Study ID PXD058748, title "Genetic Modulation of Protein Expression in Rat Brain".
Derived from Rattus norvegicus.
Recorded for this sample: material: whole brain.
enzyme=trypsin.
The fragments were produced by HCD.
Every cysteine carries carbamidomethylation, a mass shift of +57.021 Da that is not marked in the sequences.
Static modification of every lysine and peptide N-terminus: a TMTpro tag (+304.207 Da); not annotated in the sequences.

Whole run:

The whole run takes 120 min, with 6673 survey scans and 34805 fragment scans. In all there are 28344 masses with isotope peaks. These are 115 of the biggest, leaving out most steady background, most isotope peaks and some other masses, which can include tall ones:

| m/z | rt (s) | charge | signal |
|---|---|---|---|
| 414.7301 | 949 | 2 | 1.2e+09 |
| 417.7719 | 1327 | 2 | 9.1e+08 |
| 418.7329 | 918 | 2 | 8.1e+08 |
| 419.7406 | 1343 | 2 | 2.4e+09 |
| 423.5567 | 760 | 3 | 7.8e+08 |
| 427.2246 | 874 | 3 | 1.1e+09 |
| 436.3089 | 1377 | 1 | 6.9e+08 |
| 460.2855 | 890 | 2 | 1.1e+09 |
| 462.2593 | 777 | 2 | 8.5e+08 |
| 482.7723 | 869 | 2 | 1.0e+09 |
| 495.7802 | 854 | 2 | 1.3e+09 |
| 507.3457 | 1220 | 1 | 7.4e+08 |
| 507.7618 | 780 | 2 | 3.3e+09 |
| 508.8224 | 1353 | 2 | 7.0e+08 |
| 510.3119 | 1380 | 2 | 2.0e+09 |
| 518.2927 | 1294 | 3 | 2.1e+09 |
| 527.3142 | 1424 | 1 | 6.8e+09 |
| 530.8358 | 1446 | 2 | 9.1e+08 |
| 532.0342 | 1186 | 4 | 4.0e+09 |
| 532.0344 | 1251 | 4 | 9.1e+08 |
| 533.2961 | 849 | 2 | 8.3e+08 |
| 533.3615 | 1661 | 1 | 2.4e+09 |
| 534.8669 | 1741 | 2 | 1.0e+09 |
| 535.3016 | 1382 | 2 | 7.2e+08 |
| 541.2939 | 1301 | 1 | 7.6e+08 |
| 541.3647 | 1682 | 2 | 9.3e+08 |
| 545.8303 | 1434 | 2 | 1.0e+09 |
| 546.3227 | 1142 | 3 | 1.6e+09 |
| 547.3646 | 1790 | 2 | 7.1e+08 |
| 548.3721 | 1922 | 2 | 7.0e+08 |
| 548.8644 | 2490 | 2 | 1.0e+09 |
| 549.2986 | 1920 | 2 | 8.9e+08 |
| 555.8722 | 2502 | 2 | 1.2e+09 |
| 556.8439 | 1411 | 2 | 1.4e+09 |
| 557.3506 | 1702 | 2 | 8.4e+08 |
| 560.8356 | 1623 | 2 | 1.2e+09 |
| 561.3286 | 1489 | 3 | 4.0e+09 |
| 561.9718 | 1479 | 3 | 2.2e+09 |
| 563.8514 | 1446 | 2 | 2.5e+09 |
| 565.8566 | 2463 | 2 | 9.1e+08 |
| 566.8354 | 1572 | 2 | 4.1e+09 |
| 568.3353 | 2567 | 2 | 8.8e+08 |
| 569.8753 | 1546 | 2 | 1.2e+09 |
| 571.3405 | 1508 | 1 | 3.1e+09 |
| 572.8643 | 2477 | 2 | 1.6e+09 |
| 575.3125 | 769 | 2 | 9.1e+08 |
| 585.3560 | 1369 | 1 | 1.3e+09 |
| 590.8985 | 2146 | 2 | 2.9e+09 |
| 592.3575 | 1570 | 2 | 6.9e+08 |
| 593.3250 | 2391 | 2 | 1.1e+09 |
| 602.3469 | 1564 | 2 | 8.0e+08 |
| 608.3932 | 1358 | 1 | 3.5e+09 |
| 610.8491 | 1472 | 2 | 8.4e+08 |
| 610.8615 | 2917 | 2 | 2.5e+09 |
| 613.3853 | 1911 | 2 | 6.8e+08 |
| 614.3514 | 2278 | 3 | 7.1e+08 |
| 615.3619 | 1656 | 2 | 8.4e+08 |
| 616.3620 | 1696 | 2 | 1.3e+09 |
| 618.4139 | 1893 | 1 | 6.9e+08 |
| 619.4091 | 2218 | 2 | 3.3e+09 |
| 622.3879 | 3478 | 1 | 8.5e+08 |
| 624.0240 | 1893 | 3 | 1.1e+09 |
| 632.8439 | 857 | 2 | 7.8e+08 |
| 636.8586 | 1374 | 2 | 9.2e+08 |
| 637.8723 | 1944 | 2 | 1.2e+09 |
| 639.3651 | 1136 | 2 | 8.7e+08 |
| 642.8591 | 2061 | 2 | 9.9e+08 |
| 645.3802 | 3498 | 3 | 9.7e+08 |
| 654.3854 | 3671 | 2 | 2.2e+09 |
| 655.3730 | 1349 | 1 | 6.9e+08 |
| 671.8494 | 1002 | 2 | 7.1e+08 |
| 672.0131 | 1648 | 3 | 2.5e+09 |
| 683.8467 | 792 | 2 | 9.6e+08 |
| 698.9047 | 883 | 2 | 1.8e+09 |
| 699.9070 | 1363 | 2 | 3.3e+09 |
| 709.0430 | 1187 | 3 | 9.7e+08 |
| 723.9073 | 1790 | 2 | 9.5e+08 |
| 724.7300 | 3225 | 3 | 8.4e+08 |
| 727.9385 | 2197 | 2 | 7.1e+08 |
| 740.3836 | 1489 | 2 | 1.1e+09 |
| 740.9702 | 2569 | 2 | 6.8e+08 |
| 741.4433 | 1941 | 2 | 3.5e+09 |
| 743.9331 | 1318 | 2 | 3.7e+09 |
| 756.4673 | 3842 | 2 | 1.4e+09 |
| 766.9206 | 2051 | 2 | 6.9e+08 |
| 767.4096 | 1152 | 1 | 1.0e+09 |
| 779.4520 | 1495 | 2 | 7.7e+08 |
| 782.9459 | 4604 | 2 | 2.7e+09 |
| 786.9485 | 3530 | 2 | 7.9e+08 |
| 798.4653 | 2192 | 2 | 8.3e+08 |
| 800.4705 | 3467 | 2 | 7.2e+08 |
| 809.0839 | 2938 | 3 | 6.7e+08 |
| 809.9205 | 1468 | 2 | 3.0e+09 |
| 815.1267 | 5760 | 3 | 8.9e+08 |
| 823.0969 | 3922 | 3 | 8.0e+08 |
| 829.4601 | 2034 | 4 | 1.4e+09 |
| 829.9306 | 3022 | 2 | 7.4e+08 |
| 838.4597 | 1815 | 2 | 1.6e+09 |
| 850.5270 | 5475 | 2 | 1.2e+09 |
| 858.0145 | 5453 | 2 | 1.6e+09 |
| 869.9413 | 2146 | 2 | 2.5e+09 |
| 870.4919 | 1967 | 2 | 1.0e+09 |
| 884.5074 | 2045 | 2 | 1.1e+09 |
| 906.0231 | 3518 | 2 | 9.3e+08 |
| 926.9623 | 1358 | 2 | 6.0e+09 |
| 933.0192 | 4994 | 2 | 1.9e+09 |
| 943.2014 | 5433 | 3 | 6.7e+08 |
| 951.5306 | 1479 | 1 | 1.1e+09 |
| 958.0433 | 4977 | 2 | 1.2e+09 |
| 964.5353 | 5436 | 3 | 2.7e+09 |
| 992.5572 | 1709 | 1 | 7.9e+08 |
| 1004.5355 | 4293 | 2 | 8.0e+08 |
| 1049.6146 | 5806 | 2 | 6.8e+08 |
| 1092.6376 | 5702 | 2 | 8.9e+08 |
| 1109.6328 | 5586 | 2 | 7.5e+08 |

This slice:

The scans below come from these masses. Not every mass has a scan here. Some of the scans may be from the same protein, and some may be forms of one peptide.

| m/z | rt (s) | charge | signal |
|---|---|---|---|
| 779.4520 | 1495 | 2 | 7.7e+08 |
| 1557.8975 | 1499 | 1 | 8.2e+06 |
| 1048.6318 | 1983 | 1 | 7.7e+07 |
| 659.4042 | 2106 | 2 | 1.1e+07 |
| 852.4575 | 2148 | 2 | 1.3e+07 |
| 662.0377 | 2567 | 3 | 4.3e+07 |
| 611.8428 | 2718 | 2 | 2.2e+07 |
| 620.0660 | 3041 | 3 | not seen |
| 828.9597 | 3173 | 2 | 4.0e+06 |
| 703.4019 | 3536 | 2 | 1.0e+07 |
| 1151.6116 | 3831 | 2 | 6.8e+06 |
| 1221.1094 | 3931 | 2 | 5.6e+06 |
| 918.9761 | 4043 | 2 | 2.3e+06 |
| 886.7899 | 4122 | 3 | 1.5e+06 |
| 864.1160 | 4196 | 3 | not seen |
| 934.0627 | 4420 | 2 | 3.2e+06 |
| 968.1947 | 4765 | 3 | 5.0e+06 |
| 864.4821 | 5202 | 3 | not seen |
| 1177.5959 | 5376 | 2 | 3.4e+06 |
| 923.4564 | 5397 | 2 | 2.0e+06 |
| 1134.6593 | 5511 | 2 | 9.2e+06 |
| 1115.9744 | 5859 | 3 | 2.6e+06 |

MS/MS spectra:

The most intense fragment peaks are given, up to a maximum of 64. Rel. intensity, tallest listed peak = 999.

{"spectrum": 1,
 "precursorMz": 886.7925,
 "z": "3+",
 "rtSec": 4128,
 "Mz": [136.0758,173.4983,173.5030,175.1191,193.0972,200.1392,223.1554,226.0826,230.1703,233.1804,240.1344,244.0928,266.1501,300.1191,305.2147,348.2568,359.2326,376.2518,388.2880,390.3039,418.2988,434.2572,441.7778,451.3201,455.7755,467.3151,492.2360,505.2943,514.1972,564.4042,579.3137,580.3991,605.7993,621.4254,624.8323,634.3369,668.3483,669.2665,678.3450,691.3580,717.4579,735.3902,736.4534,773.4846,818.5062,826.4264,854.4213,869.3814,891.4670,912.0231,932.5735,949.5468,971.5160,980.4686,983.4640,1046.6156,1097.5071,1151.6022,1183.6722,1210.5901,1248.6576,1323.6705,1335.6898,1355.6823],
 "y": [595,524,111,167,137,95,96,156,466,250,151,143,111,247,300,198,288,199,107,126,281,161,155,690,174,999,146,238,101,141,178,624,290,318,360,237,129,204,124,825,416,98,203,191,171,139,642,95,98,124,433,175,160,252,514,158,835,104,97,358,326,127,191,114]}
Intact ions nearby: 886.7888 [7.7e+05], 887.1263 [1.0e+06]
Assignments:
b(7)	1097.5071
b(4)	691.3580
y(1)	451.3201
b(5)	854.4213
imm. Y	136.0758
b(6)	983.4640
y(3)	717.4579
y(8)++	624.8323
b(8)	1210.5901
y(8)	1248.6576
tag ion	305.2147
y(3)++	359.2326
internal PSD	300.1191
b(2)	505.2943
b(3)	634.3369
b(1)	376.2518
a(1)	348.2568
y(9)	1335.6898
y(5)	949.5468
y(4)	818.5062
internal EN-H2O	226.0826
internal EN	244.0928
y(2)	564.4042
a(5)	826.4264
y(9)++	668.3483
b(9)	1323.6705
y(7)	1151.6022
Proposed sequence: AEEGYENLLSPSDMTH[Oxidation]IK 98%

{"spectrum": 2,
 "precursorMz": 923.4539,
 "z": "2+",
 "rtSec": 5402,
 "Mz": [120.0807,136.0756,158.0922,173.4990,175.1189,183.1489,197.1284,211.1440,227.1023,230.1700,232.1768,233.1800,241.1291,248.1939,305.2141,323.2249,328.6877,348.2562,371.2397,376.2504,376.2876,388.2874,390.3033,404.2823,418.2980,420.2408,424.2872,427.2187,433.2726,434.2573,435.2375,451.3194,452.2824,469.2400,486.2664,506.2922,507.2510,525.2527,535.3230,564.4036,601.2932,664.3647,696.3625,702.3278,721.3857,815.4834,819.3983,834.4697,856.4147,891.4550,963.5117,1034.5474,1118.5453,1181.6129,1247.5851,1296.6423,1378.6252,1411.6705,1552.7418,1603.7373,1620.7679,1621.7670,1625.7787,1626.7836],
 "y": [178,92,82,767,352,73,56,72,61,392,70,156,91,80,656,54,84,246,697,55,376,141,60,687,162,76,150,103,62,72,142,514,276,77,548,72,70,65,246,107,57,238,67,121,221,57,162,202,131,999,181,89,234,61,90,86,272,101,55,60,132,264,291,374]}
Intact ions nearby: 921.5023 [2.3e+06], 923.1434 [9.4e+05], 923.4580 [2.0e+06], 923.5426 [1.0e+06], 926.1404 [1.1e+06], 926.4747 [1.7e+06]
Assignments:
precursor-CH4SO++	891.4550
y(3)-CH4SO	371.2397
b(1)	404.2823
tag ion	305.2141
y(4)-CH4SO	486.2664
a(1)	376.2876
y(1)	175.1189
y(12)-CH4SO	1378.6252
b(2)	535.3230
b(3)	664.3647
y(10)-CH4SO	1118.5453
b(4)	721.3857
b(5)	834.4697
b(6)	963.5117
imm. F	120.0807
y(7)-CH4SO	819.3983
y(3)	435.2375
b(10)	1411.6705
y(11)-CH4SO	1247.5851
b(7)	1034.5474
b(9)	1296.6423
y(1)-NH3	158.0922
b(8)	1181.6129
y(5)-CH4SO	601.2932
Proposed sequence: VMEGLEAFDDLM[Oxidation]R 99%

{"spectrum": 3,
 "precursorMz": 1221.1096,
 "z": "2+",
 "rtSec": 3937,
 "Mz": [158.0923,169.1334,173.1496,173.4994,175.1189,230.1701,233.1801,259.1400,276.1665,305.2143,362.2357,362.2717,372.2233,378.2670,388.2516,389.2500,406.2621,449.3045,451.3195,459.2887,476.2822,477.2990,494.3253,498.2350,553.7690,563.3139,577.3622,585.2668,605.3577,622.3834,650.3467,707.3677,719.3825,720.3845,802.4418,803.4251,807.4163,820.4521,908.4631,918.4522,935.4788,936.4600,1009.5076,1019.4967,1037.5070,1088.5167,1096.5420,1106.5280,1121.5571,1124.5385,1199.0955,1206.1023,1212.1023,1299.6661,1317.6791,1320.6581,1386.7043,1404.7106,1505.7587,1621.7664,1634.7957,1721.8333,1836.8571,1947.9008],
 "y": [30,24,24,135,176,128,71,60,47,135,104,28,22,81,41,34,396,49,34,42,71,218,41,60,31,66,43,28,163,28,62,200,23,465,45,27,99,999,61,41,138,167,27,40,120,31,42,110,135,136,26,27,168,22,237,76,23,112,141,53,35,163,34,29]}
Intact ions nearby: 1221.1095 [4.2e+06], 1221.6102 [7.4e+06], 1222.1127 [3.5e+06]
Assignments:
y(8)	820.4521
b(4)	720.3845
b(1)	406.2621
y(12)	1317.6791
b(2)	477.2990
y(7)	707.3677
y(1)	175.1189
precursor-H2O++	1212.1023
b(6)	936.4600
y(16)	1721.8333
b(3)	605.3577
y(14)	1505.7587
y(9)	935.4788
b(8)	1124.5385
y(10)	1121.5571
tag ion	305.2143
b(7)	1037.5070
y(13)	1404.7106
b(8)-H2O	1106.5280
b(5)	807.4163
a(1)	378.2670
b(10)	1320.6581
y(4)	476.2822
y(5)	563.3139
y(6)	650.3467
a(6)	908.4631
y(2)-NH3	259.1400
internal PVWD	498.2350
b(12)	1621.7664
a(2)	449.3045
y(2)	276.1665
y(8)-H2O	802.4418
a(3)	577.3622
b(2)-H2O	459.2887
a(8)	1096.5420
b(6)-H2O	918.4522
b(7)-H2O	1019.4967
y(15)	1634.7957
y(17)	1836.8571
y(3)	389.2500
y(1)-NH3	158.0923
a(7)	1009.5076
y(8)-NH3	803.4251
y(13)-H2O	1386.7043
y(12)-H2O	1299.6661
y(3)-NH3	372.2233
Proposed sequence: TAQDSETSPVWDLGSSSLTR 99%

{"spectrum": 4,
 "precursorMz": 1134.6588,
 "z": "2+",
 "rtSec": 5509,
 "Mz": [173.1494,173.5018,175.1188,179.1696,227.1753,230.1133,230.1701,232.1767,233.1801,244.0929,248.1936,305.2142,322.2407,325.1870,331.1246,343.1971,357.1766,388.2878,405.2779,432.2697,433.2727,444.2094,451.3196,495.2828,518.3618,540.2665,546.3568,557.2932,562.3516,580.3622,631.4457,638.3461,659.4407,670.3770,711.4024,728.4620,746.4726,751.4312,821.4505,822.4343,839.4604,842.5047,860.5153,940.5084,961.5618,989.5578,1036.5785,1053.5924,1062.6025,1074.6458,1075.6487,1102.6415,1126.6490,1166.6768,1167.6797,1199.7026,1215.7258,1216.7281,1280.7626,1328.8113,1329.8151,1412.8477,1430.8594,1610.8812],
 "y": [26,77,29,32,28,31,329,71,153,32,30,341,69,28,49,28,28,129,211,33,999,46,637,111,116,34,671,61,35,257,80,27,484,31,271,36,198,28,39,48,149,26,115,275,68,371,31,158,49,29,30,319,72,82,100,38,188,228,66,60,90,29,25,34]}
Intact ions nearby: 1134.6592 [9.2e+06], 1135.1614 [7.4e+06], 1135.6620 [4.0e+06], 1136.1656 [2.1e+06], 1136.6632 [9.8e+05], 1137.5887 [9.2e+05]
Assignments:
b(1)	433.2727
b(2)	546.3568
y(1)	451.3196
b(3)	659.4407
b(6)	989.5578
tag ion	305.2142
b(7)	1102.6415
y(5)	940.5084
y(3)	711.4024
y(2)	580.3622
b(8) isotope	1216.7281
a(1)	405.2779
b(4)	746.4726
b(8)	1215.7258
y(6)	1053.5924
y(4)	839.4604
a(2)	518.3618
b(5)	860.5153
y(7) isotope	1167.6797
b(9) isotope	1329.8151
y(7)	1166.6768
a(3)	631.4457
a(6)	961.5618
b(9)	1328.8113
internal SNE	331.1246
y(4)-NH3	822.4343
internal LSNE	444.2094
y(4)-H2O	821.4505
b(4)-H2O	728.4620
y(2)-H2O	562.3516
internal NE	244.0929
internal TQ	230.1133
a(7) isotope	1075.6487
a(7)	1074.6458
internal LL	227.1753
internal LTQ-H2O	325.1870
internal NEL	357.1766
internal LTQ	343.1971
b(5)-H2O	842.5047
Proposed sequence: QLLSNELLLTQMEK 99%

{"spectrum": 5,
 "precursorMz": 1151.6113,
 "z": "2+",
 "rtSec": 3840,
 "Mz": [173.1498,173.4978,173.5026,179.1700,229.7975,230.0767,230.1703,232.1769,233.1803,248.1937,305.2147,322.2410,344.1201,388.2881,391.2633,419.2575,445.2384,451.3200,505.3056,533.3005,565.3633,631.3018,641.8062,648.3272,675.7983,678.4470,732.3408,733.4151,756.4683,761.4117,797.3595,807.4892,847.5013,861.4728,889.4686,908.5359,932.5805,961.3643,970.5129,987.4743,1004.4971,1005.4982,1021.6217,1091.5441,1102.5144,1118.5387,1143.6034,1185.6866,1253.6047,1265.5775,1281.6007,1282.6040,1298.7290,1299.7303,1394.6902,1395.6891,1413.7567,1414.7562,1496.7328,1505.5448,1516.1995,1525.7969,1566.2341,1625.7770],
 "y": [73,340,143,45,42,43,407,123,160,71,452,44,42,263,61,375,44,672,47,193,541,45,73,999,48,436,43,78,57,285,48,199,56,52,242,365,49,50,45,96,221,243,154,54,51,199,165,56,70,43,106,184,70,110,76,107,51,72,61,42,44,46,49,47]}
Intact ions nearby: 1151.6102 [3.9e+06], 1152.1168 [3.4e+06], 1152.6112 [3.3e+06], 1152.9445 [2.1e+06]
Assignments:
b(3)	648.3272
y(1)	451.3200
y(2)	565.3633
tag ion	305.2147
y(3)	678.4470
b(1)	419.2575
y(5)	908.5359
b(4)	761.4117
b(6) isotope	1005.4982
b(5)	889.4686
b(6)	1004.4971
y(4)	807.4892
b(7)	1118.5387
b(2)	533.3005
y(6)	1021.6217
y(8) isotope	1299.7303
b(9) isotope	1395.6891
b(8)	1281.6007
b(6)-NH3	987.4743
a(4)	733.4151
b(9)	1394.6902
y(9) isotope	1414.7562
y(8)	1298.7290
a(8)	1253.6047
a(1)	391.2633
a(5)	861.4728
y(9)	1413.7567
a(2)	505.3056
b(3)-NH3	631.3018
internal ND	230.0767
Proposed sequence: NNDLQDNYLTELNK 99%

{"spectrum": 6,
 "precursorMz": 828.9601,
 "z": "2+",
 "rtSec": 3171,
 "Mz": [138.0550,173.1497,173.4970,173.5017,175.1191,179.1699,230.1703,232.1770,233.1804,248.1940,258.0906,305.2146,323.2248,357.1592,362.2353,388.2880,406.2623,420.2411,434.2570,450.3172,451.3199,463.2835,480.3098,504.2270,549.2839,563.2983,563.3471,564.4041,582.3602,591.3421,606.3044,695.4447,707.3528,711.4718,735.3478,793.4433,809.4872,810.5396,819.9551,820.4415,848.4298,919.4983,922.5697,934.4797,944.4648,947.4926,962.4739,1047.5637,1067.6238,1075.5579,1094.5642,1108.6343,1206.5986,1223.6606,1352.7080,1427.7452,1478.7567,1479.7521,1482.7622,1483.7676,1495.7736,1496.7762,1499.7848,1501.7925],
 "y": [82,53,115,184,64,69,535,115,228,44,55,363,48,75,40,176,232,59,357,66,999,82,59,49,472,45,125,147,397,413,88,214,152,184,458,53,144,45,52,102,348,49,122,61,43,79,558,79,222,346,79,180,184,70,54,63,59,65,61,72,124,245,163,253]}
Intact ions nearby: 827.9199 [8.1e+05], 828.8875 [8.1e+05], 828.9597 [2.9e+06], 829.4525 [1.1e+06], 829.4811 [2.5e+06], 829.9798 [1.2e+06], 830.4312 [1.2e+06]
Assignments:
y(1)	451.3199
b(6)	962.4739
b(2)	549.2839
b(4)	735.3478
y(2)	582.3602
tag ion	305.2146
b(1)	434.2570
b(5)	848.4298
b(7)	1075.5579
a(1)	406.2623
y(3)	695.4447
b(8)	1206.5986
y(7)	1108.6343
a(4)	707.3528
y(4)	809.4872
y(5)	922.5697
precursor-NH3++	820.4415
b(3)	606.3044
a(7)	1047.5637
y(8)	1223.6606
a(6)	934.4797
precursor-H2O++	819.9551
b(6)-H2O	944.4648
Proposed sequence: EDGELNLMK 99%

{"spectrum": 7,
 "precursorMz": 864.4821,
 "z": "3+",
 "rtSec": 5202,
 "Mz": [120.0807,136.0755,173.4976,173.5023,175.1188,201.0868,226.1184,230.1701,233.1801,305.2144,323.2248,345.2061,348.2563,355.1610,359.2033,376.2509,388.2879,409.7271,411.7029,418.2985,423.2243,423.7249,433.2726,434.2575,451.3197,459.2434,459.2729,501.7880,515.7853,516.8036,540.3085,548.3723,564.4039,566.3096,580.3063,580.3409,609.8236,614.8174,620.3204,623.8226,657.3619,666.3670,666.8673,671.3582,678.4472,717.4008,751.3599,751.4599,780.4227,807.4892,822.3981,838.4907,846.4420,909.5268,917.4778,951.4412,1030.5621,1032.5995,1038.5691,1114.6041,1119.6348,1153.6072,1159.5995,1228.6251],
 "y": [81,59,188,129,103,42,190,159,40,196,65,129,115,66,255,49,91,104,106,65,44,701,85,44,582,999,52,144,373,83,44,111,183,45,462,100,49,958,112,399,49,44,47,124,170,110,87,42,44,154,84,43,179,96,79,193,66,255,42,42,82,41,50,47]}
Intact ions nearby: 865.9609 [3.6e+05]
Assignments:
b(5)++	459.2434
b(8)-H2O++	614.8174
b(4)++	423.7249
y(1)	451.3197
b(7)++	580.3063
b(8)++	623.8226
b(6)++	515.7853
y(6)	1032.5995
b(3)++	359.2033
tag ion	305.2144
internal PQ	226.1184
y(2)	564.4039
b(4)	846.4420
y(3)	678.4472
y(4)	807.4892
b(9)-H2O++	671.3582
b(3)	717.4008
b(2)	580.3409
b(1)	433.2726
y(6)++	516.8036
y(7)	1119.6348
imm. F	120.0807
b(5)	917.4778
b(6)	1030.5621
internal PQE	355.1610
y(5)-H2O++	459.2729
b(7)	1159.5995
b(8)-H2O	1228.6251
b(11)++	780.4227
internal EA	201.0868
Proposed sequence: QFHEALESILSPQENLK 99%
Probable co-eluting peptide: AEDMAELTCLNEASVLHNLR/3 at m/z 864.10, with y(1) 175.1188, b(3) 620.3204, b(4) 751.3599, y(6) 751.4599, b(5) 822.3981, y(7) 838.4907, y(8) 909.5268, b(6) 951.4412, y(9) 1038.5691

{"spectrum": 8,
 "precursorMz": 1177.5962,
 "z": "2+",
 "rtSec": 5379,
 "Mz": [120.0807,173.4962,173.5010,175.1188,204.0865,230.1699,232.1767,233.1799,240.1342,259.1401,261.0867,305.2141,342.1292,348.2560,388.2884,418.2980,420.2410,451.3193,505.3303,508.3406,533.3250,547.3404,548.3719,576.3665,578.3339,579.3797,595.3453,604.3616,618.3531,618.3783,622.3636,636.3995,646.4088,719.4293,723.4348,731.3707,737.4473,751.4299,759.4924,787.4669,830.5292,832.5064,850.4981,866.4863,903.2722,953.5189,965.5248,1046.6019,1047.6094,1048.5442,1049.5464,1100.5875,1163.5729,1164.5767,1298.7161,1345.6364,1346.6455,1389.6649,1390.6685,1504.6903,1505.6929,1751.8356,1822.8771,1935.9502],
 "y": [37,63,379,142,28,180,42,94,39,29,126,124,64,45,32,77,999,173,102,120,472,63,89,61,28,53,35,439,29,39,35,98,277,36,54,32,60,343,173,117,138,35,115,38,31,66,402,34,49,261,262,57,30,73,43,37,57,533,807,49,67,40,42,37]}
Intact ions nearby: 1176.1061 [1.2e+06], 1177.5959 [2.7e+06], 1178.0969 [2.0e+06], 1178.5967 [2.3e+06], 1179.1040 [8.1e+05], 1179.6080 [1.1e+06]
Assignments:
b(1)	420.2410
y(12) isotope	1390.6685
y(12)	1389.6649
b(2)	533.3250
b(3)	604.3616
b(6)	965.5248
b(4)	751.4299
y(9) isotope	1049.5464
y(9)	1048.5442
y(1)	175.1188
tag ion	305.2141
y(7)	787.4669
b(5)	850.4981
a(2)	505.3303
y(13) isotope	1505.6929
internal DPE	342.1292
a(3)	576.3665
a(4)	723.4348
y(13)	1504.6903
imm. F	120.0807
y(10)	1163.5729
y(2)-NH3	259.1401
Proposed sequence: DLAFVDPEDCTPLSTITR 99%

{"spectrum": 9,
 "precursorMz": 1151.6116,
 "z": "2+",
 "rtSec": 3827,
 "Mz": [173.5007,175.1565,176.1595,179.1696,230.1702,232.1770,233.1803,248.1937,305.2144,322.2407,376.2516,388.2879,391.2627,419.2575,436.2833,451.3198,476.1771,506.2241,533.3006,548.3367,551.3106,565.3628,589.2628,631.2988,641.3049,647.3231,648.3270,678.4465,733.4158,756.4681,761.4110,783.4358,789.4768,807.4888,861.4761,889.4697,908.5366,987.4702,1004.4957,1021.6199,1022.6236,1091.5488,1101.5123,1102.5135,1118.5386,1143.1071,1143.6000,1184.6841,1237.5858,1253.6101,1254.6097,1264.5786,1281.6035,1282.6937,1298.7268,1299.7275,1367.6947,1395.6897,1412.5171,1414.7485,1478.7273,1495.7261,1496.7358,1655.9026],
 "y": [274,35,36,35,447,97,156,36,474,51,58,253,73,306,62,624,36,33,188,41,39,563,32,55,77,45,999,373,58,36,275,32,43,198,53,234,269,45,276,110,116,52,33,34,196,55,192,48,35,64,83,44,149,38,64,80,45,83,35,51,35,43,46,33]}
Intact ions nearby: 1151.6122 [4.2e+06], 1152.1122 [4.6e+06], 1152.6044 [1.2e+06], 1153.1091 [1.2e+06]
Same precursor as scan 5 and at about the same time. Recurring here: that scan's b(8), y(1), y(2), y(3), y(4), y(5), y(6) and y(8).
Assignments:
b(3)	648.3270
y(1)	451.3198
y(2)	565.3628
tag ion	305.2144
y(3)	678.4465
b(1)	419.2575
b(6)	1004.4957
b(4)	761.4110
y(5)	908.5366
b(5)	889.4697
y(4)	807.4888
b(7)	1118.5386
b(2)	533.3006
b(8)	1281.6035
y(6) isotope	1022.6236
y(6)	1021.6199
a(8) isotope	1254.6097
y(8) isotope	1299.7275
a(1)	391.2627
y(8)	1298.7268
a(8)	1253.6101
a(4)	733.4158
precursor-NH3++	1143.1071
b(3)-NH3	631.2988
a(5)	861.4761
y(7)	1184.6841
b(10) isotope	1496.7358
b(6)-NH3	987.4702
b(8)-NH3	1264.5786
y(4)-H2O	789.4768
b(10)	1495.7261
y(2)-NH3	548.3367
b(7)-NH3 isotope	1102.5135
b(7)-NH3	1101.5123
internal DNYL	506.2241
Proposed sequence: NNDLQDNYLTELNK 99%

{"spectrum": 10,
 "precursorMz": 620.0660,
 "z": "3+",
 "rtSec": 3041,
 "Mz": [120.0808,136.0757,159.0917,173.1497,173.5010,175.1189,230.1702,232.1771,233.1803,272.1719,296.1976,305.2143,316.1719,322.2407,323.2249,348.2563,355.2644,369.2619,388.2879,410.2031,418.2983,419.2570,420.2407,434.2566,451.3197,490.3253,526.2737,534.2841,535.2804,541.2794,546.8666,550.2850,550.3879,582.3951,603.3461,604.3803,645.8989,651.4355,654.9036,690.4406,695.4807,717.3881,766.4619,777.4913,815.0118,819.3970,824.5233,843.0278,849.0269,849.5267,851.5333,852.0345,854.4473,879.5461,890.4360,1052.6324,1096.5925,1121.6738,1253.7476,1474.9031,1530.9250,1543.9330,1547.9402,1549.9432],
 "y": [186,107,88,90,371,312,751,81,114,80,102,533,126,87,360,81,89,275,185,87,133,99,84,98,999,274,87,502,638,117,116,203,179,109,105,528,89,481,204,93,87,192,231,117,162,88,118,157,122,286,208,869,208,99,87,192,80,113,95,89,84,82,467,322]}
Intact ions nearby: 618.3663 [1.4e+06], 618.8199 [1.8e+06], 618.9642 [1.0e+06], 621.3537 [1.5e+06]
Assignments:
y(1)	451.3197
tag ion	305.2143
b(5)++	604.3803
y(3)	651.4355
b(1)++	369.2619
b(3)++	490.3253
y(4)	766.4619
b(6)++	654.9036
y(2)	550.3879
b(4)++	546.8666
y(7)	1121.6738
y(5)	879.5461
b(6)-H2O++	645.8989
Proposed sequence: KLELDTVK 99%

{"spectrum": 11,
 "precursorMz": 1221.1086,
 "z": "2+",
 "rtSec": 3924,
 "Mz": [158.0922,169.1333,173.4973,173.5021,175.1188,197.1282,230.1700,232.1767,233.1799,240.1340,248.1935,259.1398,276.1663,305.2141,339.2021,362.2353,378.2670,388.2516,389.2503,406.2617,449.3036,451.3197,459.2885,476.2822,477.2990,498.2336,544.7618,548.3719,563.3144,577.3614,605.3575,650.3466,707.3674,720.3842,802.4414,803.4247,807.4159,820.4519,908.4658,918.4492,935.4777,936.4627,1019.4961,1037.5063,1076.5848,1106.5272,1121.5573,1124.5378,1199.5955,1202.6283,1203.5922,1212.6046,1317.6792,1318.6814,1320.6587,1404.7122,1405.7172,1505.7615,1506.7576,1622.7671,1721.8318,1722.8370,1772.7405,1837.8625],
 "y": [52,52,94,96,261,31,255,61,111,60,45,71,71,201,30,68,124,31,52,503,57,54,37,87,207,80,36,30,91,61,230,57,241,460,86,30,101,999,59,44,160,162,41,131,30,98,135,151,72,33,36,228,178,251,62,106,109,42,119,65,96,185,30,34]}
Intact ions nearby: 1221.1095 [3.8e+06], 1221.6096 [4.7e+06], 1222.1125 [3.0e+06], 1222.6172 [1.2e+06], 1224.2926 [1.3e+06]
The same precursor as scan 3 and at about the same time. Recurring here: scan 3's y(7), y(8), y(9), y(10), y(12), y(13), y(14) and y(16).
Assignments:
y(8)	820.4519
b(1)	406.2617
b(4)	720.3842
y(1)	175.1188
y(12) isotope	1318.6814
y(7)	707.3674
b(3)	605.3575
precursor-NH3++	1212.6046
b(2)	477.2990
tag ion	305.2141
y(16) isotope	1722.8370
y(12)	1317.6792
b(6)	936.4627
y(9)	935.4777
b(8)	1124.5378
y(10)	1121.5573
b(7)	1037.5063
a(1)	378.2670
y(13) isotope	1405.7172
y(13)	1404.7122
b(5)	807.4159
b(8)-H2O	1106.5272
y(16)	1721.8318
y(5)	563.3144
y(4)	476.2822
y(8)-H2O	802.4414
internal PVWD	498.2336
y(2)	276.1663
y(2)-NH3	259.1398
b(10)	1320.6587
a(3)	577.3614
a(6)	908.4658
y(6)	650.3466
a(2)	449.3036
y(1)-NH3	158.0922
internal PV-CO	169.1333
y(3)	389.2503
b(6)-H2O	918.4492
y(14)	1505.7615
b(7)-H2O	1019.4961
b(2)-H2O	459.2885
internal PV	197.1282
y(8)-NH3	803.4247
Proposed sequence: TAQDSETSPVWDLGSSSLTR 99%

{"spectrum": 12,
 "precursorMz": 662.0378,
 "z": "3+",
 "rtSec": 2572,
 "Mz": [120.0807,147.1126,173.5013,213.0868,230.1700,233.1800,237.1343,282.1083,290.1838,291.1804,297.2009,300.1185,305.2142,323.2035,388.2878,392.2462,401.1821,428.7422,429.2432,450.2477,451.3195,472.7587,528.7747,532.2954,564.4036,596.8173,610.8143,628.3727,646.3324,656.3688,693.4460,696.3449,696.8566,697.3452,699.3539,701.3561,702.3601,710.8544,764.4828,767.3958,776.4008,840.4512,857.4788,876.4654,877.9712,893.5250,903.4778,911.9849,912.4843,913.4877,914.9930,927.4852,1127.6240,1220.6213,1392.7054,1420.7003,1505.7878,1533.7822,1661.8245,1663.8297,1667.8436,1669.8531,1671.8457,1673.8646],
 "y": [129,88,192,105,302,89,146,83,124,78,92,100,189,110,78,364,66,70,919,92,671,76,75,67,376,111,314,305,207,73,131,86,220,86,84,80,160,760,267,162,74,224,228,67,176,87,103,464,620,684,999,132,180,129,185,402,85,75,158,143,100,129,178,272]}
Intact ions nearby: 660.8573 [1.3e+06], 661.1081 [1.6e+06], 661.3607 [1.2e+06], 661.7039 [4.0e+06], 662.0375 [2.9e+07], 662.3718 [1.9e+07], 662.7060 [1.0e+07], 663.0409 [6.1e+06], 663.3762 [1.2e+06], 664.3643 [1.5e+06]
Assignments:
b(5)++	429.2432
b(10)++	710.8544
y(1)	451.3195
b(10)	1420.7003
y(2)	564.4036
b(1)	392.2462
b(8)++	610.8143
b(3)-NH3	628.3727
y(4)	764.4828
b(5)	857.4788
b(5)-NH3	840.4512
b(9)++	646.3324
tag ion	305.2142
a(10)	1392.7054
y(7)	1127.6240
b(11)++	767.3958
b(6)-NH3	927.4852
y(3)	693.4460
imm. F	120.0807
b(8)	1220.6213
b(3)++	323.2035
internal PD	213.0868
internal PDS	300.1185
y(5)	893.5250
a(11)	1505.7878
internal PDS-H2O	282.1083
b(6)++	472.7587
b(11)	1533.7822
Proposed sequence: SPRPDSFEAEIK 99%

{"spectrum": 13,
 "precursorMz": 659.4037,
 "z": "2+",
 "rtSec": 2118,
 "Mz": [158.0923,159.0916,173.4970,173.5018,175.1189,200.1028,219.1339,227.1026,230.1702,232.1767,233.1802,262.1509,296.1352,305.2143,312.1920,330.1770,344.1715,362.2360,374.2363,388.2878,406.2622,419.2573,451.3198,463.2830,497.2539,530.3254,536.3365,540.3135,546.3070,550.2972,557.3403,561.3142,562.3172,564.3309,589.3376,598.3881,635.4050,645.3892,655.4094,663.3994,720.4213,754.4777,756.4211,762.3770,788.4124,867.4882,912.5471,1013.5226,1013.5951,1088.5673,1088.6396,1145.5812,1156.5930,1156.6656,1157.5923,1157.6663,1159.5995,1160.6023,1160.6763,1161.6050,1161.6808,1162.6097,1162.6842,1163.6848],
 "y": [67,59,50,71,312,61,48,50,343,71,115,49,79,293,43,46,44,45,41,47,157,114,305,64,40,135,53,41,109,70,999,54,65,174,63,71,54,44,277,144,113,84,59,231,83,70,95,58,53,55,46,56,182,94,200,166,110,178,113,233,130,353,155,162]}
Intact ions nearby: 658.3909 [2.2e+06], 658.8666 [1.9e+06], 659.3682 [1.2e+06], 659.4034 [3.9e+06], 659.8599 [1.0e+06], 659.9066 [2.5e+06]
Assignments:
y(1)	451.3198
tag ion	305.2143
y(3)	655.4094
b(3)	564.3309
b(1)	406.2622
b(4)	663.3994
y(5)-H2O++	419.2573
b(5)	720.4213
y(6)	912.5471
y(4)	754.4777
y(2)	598.3881
b(6)	867.4882
b(2)	463.2830
a(4)	635.4050
a(3)	536.3365
b(4)-H2O	645.3892
Proposed sequence: TGTVGFK 98%

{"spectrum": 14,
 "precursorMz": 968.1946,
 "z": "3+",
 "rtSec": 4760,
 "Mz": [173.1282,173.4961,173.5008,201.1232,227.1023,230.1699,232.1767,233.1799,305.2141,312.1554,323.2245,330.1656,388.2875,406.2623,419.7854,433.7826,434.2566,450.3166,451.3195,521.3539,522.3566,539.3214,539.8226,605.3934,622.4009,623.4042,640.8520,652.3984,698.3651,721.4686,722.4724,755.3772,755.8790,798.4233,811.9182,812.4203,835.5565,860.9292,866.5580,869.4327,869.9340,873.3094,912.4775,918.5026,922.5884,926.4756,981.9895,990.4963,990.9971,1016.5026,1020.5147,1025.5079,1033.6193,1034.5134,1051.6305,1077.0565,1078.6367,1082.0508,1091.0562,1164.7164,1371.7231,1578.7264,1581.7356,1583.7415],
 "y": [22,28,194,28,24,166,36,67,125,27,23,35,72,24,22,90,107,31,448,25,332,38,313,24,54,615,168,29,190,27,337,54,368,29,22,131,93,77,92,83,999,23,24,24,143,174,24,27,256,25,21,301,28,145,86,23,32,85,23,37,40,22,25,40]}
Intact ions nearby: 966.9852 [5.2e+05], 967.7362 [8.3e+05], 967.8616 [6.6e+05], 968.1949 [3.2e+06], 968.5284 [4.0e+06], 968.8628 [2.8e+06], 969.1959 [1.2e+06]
Assignments:
b(10)++	869.9340
y(3)	623.4042
y(1)	451.3195
b(8)++	755.8790
y(4)	722.4724
y(2)	522.3566
b(4)++	539.8226
b(13)-H2O++	1025.5079
b(12)++	990.9971
b(7)++	698.3651
b(11)++	926.4756
b(6)++	640.8520
b(13)++	1034.5134
y(6)	922.5884
b(9)++	812.4203
tag ion	305.2141
b(1)	434.2566
y(5)	835.5565
b(2)	866.5580
b(2)++	433.7826
y(7)	1051.6305
b(14)-H2O++	1082.0508
b(10)-H2O++	860.9292
y(8)	1164.7164
internal IES	330.1656
b(4)	1078.6367
internal SL	201.1232
y(7)-H2O	1033.6193
internal IES-H2O	312.1554
a(1)	406.2623
y(3)-H2O	605.3934
b(12)-H2O++	981.9895
b(14)++	1091.0562
internal SL-CO	173.1282
Proposed sequence: EKPDSDDDLDIESLVTAK 99%

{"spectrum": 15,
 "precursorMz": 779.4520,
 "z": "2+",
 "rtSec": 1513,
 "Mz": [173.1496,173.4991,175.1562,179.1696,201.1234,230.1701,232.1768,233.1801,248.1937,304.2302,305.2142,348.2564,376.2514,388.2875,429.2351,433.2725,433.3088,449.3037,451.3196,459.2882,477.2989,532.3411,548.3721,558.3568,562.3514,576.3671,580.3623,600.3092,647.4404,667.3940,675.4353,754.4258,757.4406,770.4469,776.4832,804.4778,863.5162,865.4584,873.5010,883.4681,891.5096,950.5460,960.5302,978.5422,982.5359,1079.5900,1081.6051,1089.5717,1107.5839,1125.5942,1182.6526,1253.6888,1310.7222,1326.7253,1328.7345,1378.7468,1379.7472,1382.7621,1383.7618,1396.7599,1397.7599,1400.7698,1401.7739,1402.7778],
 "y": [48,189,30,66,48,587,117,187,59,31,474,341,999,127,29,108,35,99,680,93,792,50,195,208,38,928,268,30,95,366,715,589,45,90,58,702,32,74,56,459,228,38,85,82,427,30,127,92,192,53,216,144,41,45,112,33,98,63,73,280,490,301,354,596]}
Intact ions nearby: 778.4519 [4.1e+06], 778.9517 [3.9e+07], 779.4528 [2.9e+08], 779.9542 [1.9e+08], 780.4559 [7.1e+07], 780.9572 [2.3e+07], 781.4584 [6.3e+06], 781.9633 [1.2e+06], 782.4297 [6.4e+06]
Assignments:
b(1)	376.2514
b(3)	576.3671
b(2)	477.2989
b(4)	675.4353
b(5)	804.4778
y(1)	451.3196
y(4)	754.4258
tag ion	305.2142
y(5)	883.4681
y(6)	982.5359
y(3)	667.3940
a(1)	348.2564
y(2)	580.3623
b(6)	891.5096
y(8)	1182.6526
b(3)-H2O	558.3568
a(3)	548.3721
b(8)	1107.5839
y(7)	1081.6051
a(2)	449.3037
a(4)	647.4404
b(2)-H2O	459.2882
b(8)-H2O	1089.5717
precursor-H2O++	770.4469
b(7)-H2O	960.5302
b(7)	978.5422
y(5)-H2O	865.4584
a(5)	776.4832
b(6)-H2O	873.5010
internal TV	201.1234
a(7)	950.5460
y(2)-H2O	562.3514
y(1)-H2O	433.3088
a(6)	863.5162
a(8)	1079.5900
internal TVVE	429.2351
Proposed sequence: ATVVESSEK 99%

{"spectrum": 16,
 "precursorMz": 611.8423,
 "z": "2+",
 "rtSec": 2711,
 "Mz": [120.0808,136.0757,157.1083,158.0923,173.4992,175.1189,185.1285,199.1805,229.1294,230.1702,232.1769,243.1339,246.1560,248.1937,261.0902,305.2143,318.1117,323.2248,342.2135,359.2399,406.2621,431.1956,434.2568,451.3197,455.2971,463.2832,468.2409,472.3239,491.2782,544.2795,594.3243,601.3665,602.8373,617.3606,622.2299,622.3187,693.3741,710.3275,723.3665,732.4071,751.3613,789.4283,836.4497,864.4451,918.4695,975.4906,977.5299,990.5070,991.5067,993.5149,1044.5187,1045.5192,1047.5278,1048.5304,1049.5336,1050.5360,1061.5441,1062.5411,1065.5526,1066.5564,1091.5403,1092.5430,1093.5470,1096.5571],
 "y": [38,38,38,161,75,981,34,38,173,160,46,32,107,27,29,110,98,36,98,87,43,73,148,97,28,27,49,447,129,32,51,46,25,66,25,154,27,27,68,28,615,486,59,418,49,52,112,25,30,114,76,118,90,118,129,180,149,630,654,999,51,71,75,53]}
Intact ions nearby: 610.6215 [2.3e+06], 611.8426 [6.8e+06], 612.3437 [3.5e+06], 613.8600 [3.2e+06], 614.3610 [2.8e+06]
Assignments:
y(1)	175.1189
b(4)	751.3613
y(7)	789.4283
y(4)	472.3239
b(5)	864.4451
y(2)-NH3	229.1294
y(1)-NH3	158.0923
b(3)	622.3187
b(1)	434.2568
b(2)	491.2782
b(6)	977.5299
tag ion	305.2143
y(2)	246.1560
y(3)-NH3	342.2135
internal GME	318.1117
y(3)	359.2399
internal GMEL	431.1956
a(4)	723.3665
a(5)	836.4497
a(3)	594.3243
y(5)	601.3665
a(1)	406.2621
y(1)-H2O	157.1083
internal LA	185.1285
internal EL	243.1339
internal ME	261.0902
y(4)-NH3	455.2971
y(6)	732.4071
a(2)	463.2832
precursor-H2O++	602.8373
Proposed sequence: EGMELLAR 99%

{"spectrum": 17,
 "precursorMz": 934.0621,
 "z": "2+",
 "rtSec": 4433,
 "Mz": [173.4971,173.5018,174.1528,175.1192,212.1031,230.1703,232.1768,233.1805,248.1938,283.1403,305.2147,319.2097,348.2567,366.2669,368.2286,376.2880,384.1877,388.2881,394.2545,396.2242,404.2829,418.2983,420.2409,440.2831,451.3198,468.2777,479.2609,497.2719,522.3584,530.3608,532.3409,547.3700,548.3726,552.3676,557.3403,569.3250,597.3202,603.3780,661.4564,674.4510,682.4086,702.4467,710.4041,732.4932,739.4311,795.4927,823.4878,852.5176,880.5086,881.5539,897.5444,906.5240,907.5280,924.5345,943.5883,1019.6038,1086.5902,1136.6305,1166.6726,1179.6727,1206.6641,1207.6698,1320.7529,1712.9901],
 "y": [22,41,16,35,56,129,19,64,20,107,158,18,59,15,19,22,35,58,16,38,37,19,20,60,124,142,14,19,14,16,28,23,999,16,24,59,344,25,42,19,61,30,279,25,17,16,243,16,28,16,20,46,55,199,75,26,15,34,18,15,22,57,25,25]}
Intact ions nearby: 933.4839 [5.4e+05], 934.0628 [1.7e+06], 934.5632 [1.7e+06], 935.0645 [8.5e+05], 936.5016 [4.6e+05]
Assignments:
y(2)	548.3726
b(2)	597.3202
b(3)	710.4041
b(4)	823.4878
b(5)	924.5345
tag ion	305.2147
b(1)	468.2777
y(1)	451.3198
internal PNA	283.1403
y(6)	943.5883
a(3)	682.4086
a(1)	440.2831
a(2)	569.3250
internal PN	212.1031
b(5)-H2O	906.5240
y(3)	661.4564
internal PNAI	396.2242
internal TPNA	384.1877
y(4)	732.4932
b(8)	1206.6641
a(4)	795.4927
y(2)-H2O	530.3608
Proposed sequence: YEILTPNAIPK 99%

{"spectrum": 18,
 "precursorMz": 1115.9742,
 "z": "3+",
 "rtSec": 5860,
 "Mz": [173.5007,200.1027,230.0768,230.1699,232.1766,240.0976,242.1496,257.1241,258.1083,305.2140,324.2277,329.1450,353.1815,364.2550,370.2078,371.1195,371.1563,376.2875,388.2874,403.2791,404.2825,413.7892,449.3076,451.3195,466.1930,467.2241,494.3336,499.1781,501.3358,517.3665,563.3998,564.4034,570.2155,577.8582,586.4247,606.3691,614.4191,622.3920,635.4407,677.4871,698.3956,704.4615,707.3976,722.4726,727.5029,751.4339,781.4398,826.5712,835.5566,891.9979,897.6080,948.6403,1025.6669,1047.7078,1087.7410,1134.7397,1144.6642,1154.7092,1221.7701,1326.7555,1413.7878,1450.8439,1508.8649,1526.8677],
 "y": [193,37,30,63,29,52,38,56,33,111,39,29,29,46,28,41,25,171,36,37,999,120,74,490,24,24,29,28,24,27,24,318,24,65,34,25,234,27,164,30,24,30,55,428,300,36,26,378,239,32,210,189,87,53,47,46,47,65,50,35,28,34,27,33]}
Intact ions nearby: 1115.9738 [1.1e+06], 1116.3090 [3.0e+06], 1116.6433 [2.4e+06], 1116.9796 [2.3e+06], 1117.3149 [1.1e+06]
Assignments:
b(1)	404.2825
y(1)	451.3195
y(4)	722.4726
b(5)	826.5712
y(2)	564.4034
b(4)	727.5029
y(5)	835.5566
b(3)	614.4191
b(6)	897.6080
y(6)	948.6403
a(1)	376.2875
y(3)	635.4407
tag ion	305.2140
b(7)	1025.6669
b(8)	1154.7092
internal QQ	257.1241
y(7)	1047.7078
internal QE-H2O	240.0976
y(9)	1221.7701
y(8)	1134.7397
internal PIL	324.2277
internal LQ	242.1496
internal AQ	200.1027
b(10)	1326.7555
a(3)	586.4247
y(11)	1450.8439
internal QE	258.1083
b(12)	1526.8677
y(4)-H2O	704.4615
internal ND	230.0768
internal AQE	329.1450
internal PILVA	494.3336
internal LQQ	370.2078
b(11)	1413.7878
b(12)-H2O	1508.8649
internal PILVAQ	622.3920
b(2)	501.3358
Proposed sequence: VPILVAQEGDSLQQLNDSSVIISALK 99%

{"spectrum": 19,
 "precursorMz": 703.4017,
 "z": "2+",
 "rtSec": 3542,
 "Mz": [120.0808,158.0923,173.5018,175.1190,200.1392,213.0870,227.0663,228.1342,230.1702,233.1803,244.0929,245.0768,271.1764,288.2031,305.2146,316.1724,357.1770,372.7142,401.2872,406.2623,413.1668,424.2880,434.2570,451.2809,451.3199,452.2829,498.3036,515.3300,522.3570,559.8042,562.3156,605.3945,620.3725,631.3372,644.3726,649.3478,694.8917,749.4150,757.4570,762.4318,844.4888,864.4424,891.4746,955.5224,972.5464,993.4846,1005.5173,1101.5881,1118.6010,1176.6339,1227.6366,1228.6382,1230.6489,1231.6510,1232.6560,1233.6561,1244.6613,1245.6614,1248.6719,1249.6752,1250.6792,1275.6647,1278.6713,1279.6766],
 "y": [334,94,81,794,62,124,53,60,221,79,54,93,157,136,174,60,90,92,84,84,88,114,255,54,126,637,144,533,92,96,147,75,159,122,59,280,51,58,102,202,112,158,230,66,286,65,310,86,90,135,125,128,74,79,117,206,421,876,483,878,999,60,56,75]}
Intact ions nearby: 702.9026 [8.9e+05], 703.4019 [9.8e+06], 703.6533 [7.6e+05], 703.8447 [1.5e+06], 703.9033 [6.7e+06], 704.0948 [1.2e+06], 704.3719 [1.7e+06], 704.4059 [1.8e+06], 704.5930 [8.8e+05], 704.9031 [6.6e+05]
Assignments:
y(1)	175.1190
y(4)	515.3300
b(6)	1005.5173
y(8)	972.5464
b(3)	649.3478
b(1)	434.2570
b(5)	891.4746
b(4)	762.4318
tag ion	305.2146
y(2)-NH3	271.1764
b(2)	562.3156
y(4)-NH3	498.3036
y(2)	288.2031
b(3)-H2O	631.3372
y(7)	844.4888
y(6)	757.4570
y(1)-NH3	158.0923
internal LEN	357.1770
b(7)	1118.6010
a(1)	406.2623
y(3)	401.2872
y(8)-NH3	955.5224
y(5)	644.3726
precursor-NH3++	694.8917
Proposed sequence: EQSLENLIR 99%

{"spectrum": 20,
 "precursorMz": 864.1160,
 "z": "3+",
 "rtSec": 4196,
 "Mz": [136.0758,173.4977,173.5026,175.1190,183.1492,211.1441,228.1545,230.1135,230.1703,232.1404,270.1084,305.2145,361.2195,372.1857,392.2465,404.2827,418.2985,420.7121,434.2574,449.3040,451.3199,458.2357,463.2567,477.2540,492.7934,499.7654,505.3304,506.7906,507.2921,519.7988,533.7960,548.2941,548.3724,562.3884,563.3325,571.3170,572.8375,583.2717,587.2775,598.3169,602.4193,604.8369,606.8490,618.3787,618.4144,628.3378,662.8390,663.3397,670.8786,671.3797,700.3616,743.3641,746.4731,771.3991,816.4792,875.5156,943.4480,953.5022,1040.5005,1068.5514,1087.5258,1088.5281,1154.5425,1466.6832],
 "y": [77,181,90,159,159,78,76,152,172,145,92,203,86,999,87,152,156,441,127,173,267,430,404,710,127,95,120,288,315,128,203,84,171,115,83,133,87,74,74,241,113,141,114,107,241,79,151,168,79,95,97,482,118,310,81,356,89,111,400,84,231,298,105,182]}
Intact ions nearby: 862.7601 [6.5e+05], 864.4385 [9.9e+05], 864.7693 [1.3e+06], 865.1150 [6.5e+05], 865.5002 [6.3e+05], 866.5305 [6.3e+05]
Assignments:
b(5)	875.5156
b(6)++ isotope	507.2921
y(9) isotope	1088.5281
b(6)++	506.7906
b(3)	618.4144
y(9)	1087.5258
tag ion	305.2145
y(1)	175.1190
b(2)	505.3304
b(4)	746.4731
b(8)++	606.8490
b(9)++ isotope	671.3797
b(1)	392.2465
y(3)	361.2195
b(7)++	563.3325
b(9)++	670.8786
imm. Y	136.0758
Proposed sequence: SLLQEHLSQYPEIEEEVSR 99%
Probable co-eluting peptide: EHGDPLIEELNPGDALEPEGR/3 at m/z 864.44, with y(2) 232.1404, y(4) 458.2357, b(2) 571.3170, y(5) 587.2775, b(3) 628.3378, y(6) 700.3616, b(4) 743.3641, y(7) 771.3991, y(9) 943.4480, b(6) 953.5022, y(10) 1040.5005, y(11) 1154.5425

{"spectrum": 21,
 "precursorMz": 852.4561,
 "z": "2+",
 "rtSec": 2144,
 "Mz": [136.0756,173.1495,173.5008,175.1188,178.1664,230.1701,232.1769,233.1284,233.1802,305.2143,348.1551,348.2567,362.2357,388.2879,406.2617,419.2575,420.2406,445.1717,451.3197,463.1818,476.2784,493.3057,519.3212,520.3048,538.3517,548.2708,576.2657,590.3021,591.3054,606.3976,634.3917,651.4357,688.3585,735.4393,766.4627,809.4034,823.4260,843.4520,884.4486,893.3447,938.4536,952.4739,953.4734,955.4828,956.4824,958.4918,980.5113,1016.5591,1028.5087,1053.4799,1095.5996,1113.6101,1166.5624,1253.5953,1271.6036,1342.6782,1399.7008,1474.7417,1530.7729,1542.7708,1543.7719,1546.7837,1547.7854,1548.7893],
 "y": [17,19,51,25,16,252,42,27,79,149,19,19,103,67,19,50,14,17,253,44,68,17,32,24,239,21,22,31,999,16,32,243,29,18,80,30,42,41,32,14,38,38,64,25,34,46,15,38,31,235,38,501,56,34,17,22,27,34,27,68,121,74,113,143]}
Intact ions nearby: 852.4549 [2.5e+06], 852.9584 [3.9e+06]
Assignments:
b(4)	591.3054
y(7)	1113.6101
y(1)	451.3197
y(3)	651.4357
y(2)	538.3517
b(8)	1053.4799
tag ion	305.2143
b(1)	362.2357
y(4)	766.4627
b(3)	476.2784
b(9)	1166.5624
b(2)	419.2575
internal DPYS	463.1818
precursor-H2O++	843.4520
y(6)	1016.5591
y(7)-H2O	1095.5996
b(7)	938.4536
b(10)	1253.5953
b(5)	688.3585
internal PYSDL	576.2657
y(10)	1342.6782
internal PYS	348.1551
imm. Y	136.0756
Proposed sequence: GGGDPYSDLSK 99%

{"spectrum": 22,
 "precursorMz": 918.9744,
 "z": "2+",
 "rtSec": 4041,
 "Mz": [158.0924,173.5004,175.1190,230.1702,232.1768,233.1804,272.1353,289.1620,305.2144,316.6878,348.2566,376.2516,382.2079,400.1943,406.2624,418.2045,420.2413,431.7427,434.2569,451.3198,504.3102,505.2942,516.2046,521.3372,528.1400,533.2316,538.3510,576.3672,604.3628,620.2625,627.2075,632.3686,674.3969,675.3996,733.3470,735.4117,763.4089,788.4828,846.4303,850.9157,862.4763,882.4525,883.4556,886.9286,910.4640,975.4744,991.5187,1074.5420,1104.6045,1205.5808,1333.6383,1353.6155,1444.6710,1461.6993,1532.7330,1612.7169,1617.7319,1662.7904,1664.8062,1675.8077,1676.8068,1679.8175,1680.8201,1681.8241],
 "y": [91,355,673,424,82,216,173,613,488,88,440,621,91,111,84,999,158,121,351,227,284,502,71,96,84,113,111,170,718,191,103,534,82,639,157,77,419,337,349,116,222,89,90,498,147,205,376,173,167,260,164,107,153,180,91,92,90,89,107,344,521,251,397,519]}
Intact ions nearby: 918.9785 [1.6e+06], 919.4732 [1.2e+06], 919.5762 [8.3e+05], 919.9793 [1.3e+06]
Assignments:
y(3)	418.2045
y(1)	175.1190
b(1)	376.2516
y(2)	289.1620
b(3)	632.3686
tag ion	305.2144
a(1)	348.2566
b(4)	763.4089
b(6)	991.5187
y(7)	846.4303
b(2)	504.3102
y(10)	1205.5808
b(5)	862.4763
y(8)	975.4744
y(5)	620.2625
y(12)	1461.6993
y(9)	1074.5420
y(2)-NH3	272.1353
b(7)	1104.6045
y(11)	1333.6383
y(6)	733.3470
y(12)-NH3	1444.6710
precursor-NH3++	910.4640
y(4)	533.2316
y(3)-H2O	400.1943
y(1)-NH3	158.0924
a(4)	735.4117
y(4)-NH3	516.2046
Proposed sequence: AQQMVEILSDENR 99%

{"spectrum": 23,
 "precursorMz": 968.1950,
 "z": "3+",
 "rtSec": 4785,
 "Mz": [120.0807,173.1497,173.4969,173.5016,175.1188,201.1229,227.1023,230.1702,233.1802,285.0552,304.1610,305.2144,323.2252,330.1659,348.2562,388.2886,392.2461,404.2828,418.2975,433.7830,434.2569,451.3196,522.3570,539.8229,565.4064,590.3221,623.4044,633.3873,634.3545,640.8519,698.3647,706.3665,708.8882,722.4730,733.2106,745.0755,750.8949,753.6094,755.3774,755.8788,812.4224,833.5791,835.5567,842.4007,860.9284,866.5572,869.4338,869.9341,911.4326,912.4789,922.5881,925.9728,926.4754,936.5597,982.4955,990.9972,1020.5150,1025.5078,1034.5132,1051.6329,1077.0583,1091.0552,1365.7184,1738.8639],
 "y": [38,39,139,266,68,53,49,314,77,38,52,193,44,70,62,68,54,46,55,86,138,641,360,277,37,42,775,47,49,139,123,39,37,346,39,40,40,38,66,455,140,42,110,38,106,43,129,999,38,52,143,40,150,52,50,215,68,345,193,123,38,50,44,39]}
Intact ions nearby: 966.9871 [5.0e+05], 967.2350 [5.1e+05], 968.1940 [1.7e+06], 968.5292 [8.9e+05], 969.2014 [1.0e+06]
Same precursor as scan 14 and at about the same time. The peaks in common include scan 14's b(14)++, y(1), y(2), y(3), y(4), y(5), y(6) and y(7).
Assignments:
b(10)++	869.9341
y(3)	623.4044
y(1)	451.3196
b(8)++	755.8788
y(2)	522.3570
y(4)	722.4730
b(13)-H2O++	1025.5078
b(4)++	539.8229
b(12)++	990.9972
tag ion	305.2144
b(13)++	1034.5132
b(11)++	926.4754
y(6)	922.5881
b(9)++	812.4224
b(6)++	640.8519
b(1)	434.2569
y(7)	1051.6329
b(7)++	698.3647
y(5)	835.5567
b(10)-H2O++	860.9284
b(2)++	433.7830
internal IES	330.1659
internal SL	201.1229
b(14)++	1091.0552
b(2)	866.5572
b(10)	1738.8639
Proposed sequence: EKPDSDDDLDIESLVTAK 99%

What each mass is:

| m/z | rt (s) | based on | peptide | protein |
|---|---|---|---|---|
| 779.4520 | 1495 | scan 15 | ATVVESSEK | Ywhag |
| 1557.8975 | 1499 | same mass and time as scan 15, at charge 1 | ATVVESSEK | Ywhag |
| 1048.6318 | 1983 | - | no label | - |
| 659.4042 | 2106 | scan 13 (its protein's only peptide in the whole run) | TGTVGFK | Rab34 (rests on one peptide) |
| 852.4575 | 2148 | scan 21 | GGGDPYSDLSK | Cnnm3 |
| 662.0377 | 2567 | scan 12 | SPRPDSFEAEIK | Rab3gap2 |
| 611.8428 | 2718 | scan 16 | EGMELLAR | Rab3gap2 |
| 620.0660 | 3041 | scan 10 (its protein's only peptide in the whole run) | KLELDTVK | Epb41l4b (rests on one peptide) |
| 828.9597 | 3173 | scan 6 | EDGELNLMK | Supt16h |
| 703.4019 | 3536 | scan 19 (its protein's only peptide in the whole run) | EQSLENLIR | Dph5 (rests on one peptide) |
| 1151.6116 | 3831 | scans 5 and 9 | NNDLQDNYLTELNK | Luzp1 |
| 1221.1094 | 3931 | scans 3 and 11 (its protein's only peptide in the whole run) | TAQDSETSPVWDLGSSSLTR | Sec16a (rests on one peptide) |
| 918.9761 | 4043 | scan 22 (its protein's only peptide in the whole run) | AQQMVEILSDENR | Amot (rests on one peptide) |
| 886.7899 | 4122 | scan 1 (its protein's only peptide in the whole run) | AEEGYENLLSPSDMTH[Oxidation]IK | Lrpap1 (rests on one peptide) |
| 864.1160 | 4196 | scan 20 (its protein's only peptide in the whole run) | SLLQEHLSQYPEIEEEVSR | Ndufaf4 (rests on one peptide) |
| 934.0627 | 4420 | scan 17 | YEILTPNAIPK | Myh10 |
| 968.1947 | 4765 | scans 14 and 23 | EKPDSDDDLDIESLVTAK | Luzp1 |
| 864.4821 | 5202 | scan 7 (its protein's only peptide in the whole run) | QFHEALESILSPQENLK | Mgme1 (rests on one peptide) |
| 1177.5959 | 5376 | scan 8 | DLAFVDPEDCTPLSTITR | Cnnm3 |
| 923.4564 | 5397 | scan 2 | VMEGLEAFDDLM[Oxidation]R | Ptges2 |
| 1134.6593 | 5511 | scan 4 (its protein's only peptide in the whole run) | QLLSNELLLTQMEK | Xpo5 (rests on one peptide) |
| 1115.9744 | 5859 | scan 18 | VPILVAQEGDSLQQLNDSSVIISALK | Ptges2 |

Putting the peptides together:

- Scans 2 and 18: 2 peptides of Prostaglandin E synthase 2 (Ptges2, D4AE56). These scans cover residues 147-172 and 342-354 of its 392 residues.
- Scans 5, 9, 14 and 23: 2 peptides of Leucine zipper protein 1 (Luzp1, Q9ESV1). These scans cover residues 320-333 and 656-673 of its 1051 residues.
- Scans 8 and 21: 2 peptides of Metal transporter (Cnnm3, D4ACK7). These scans cover residues 300-310 and 371-388 of its 711 residues.
- Scans 12 and 16: 2 peptides of Rab3 GTPase-activating protein non-catalytic subunit (Rab3gap2, Q5U1Z0). These scans cover residues 566-577 and 1318-1325 of its 1386 residues.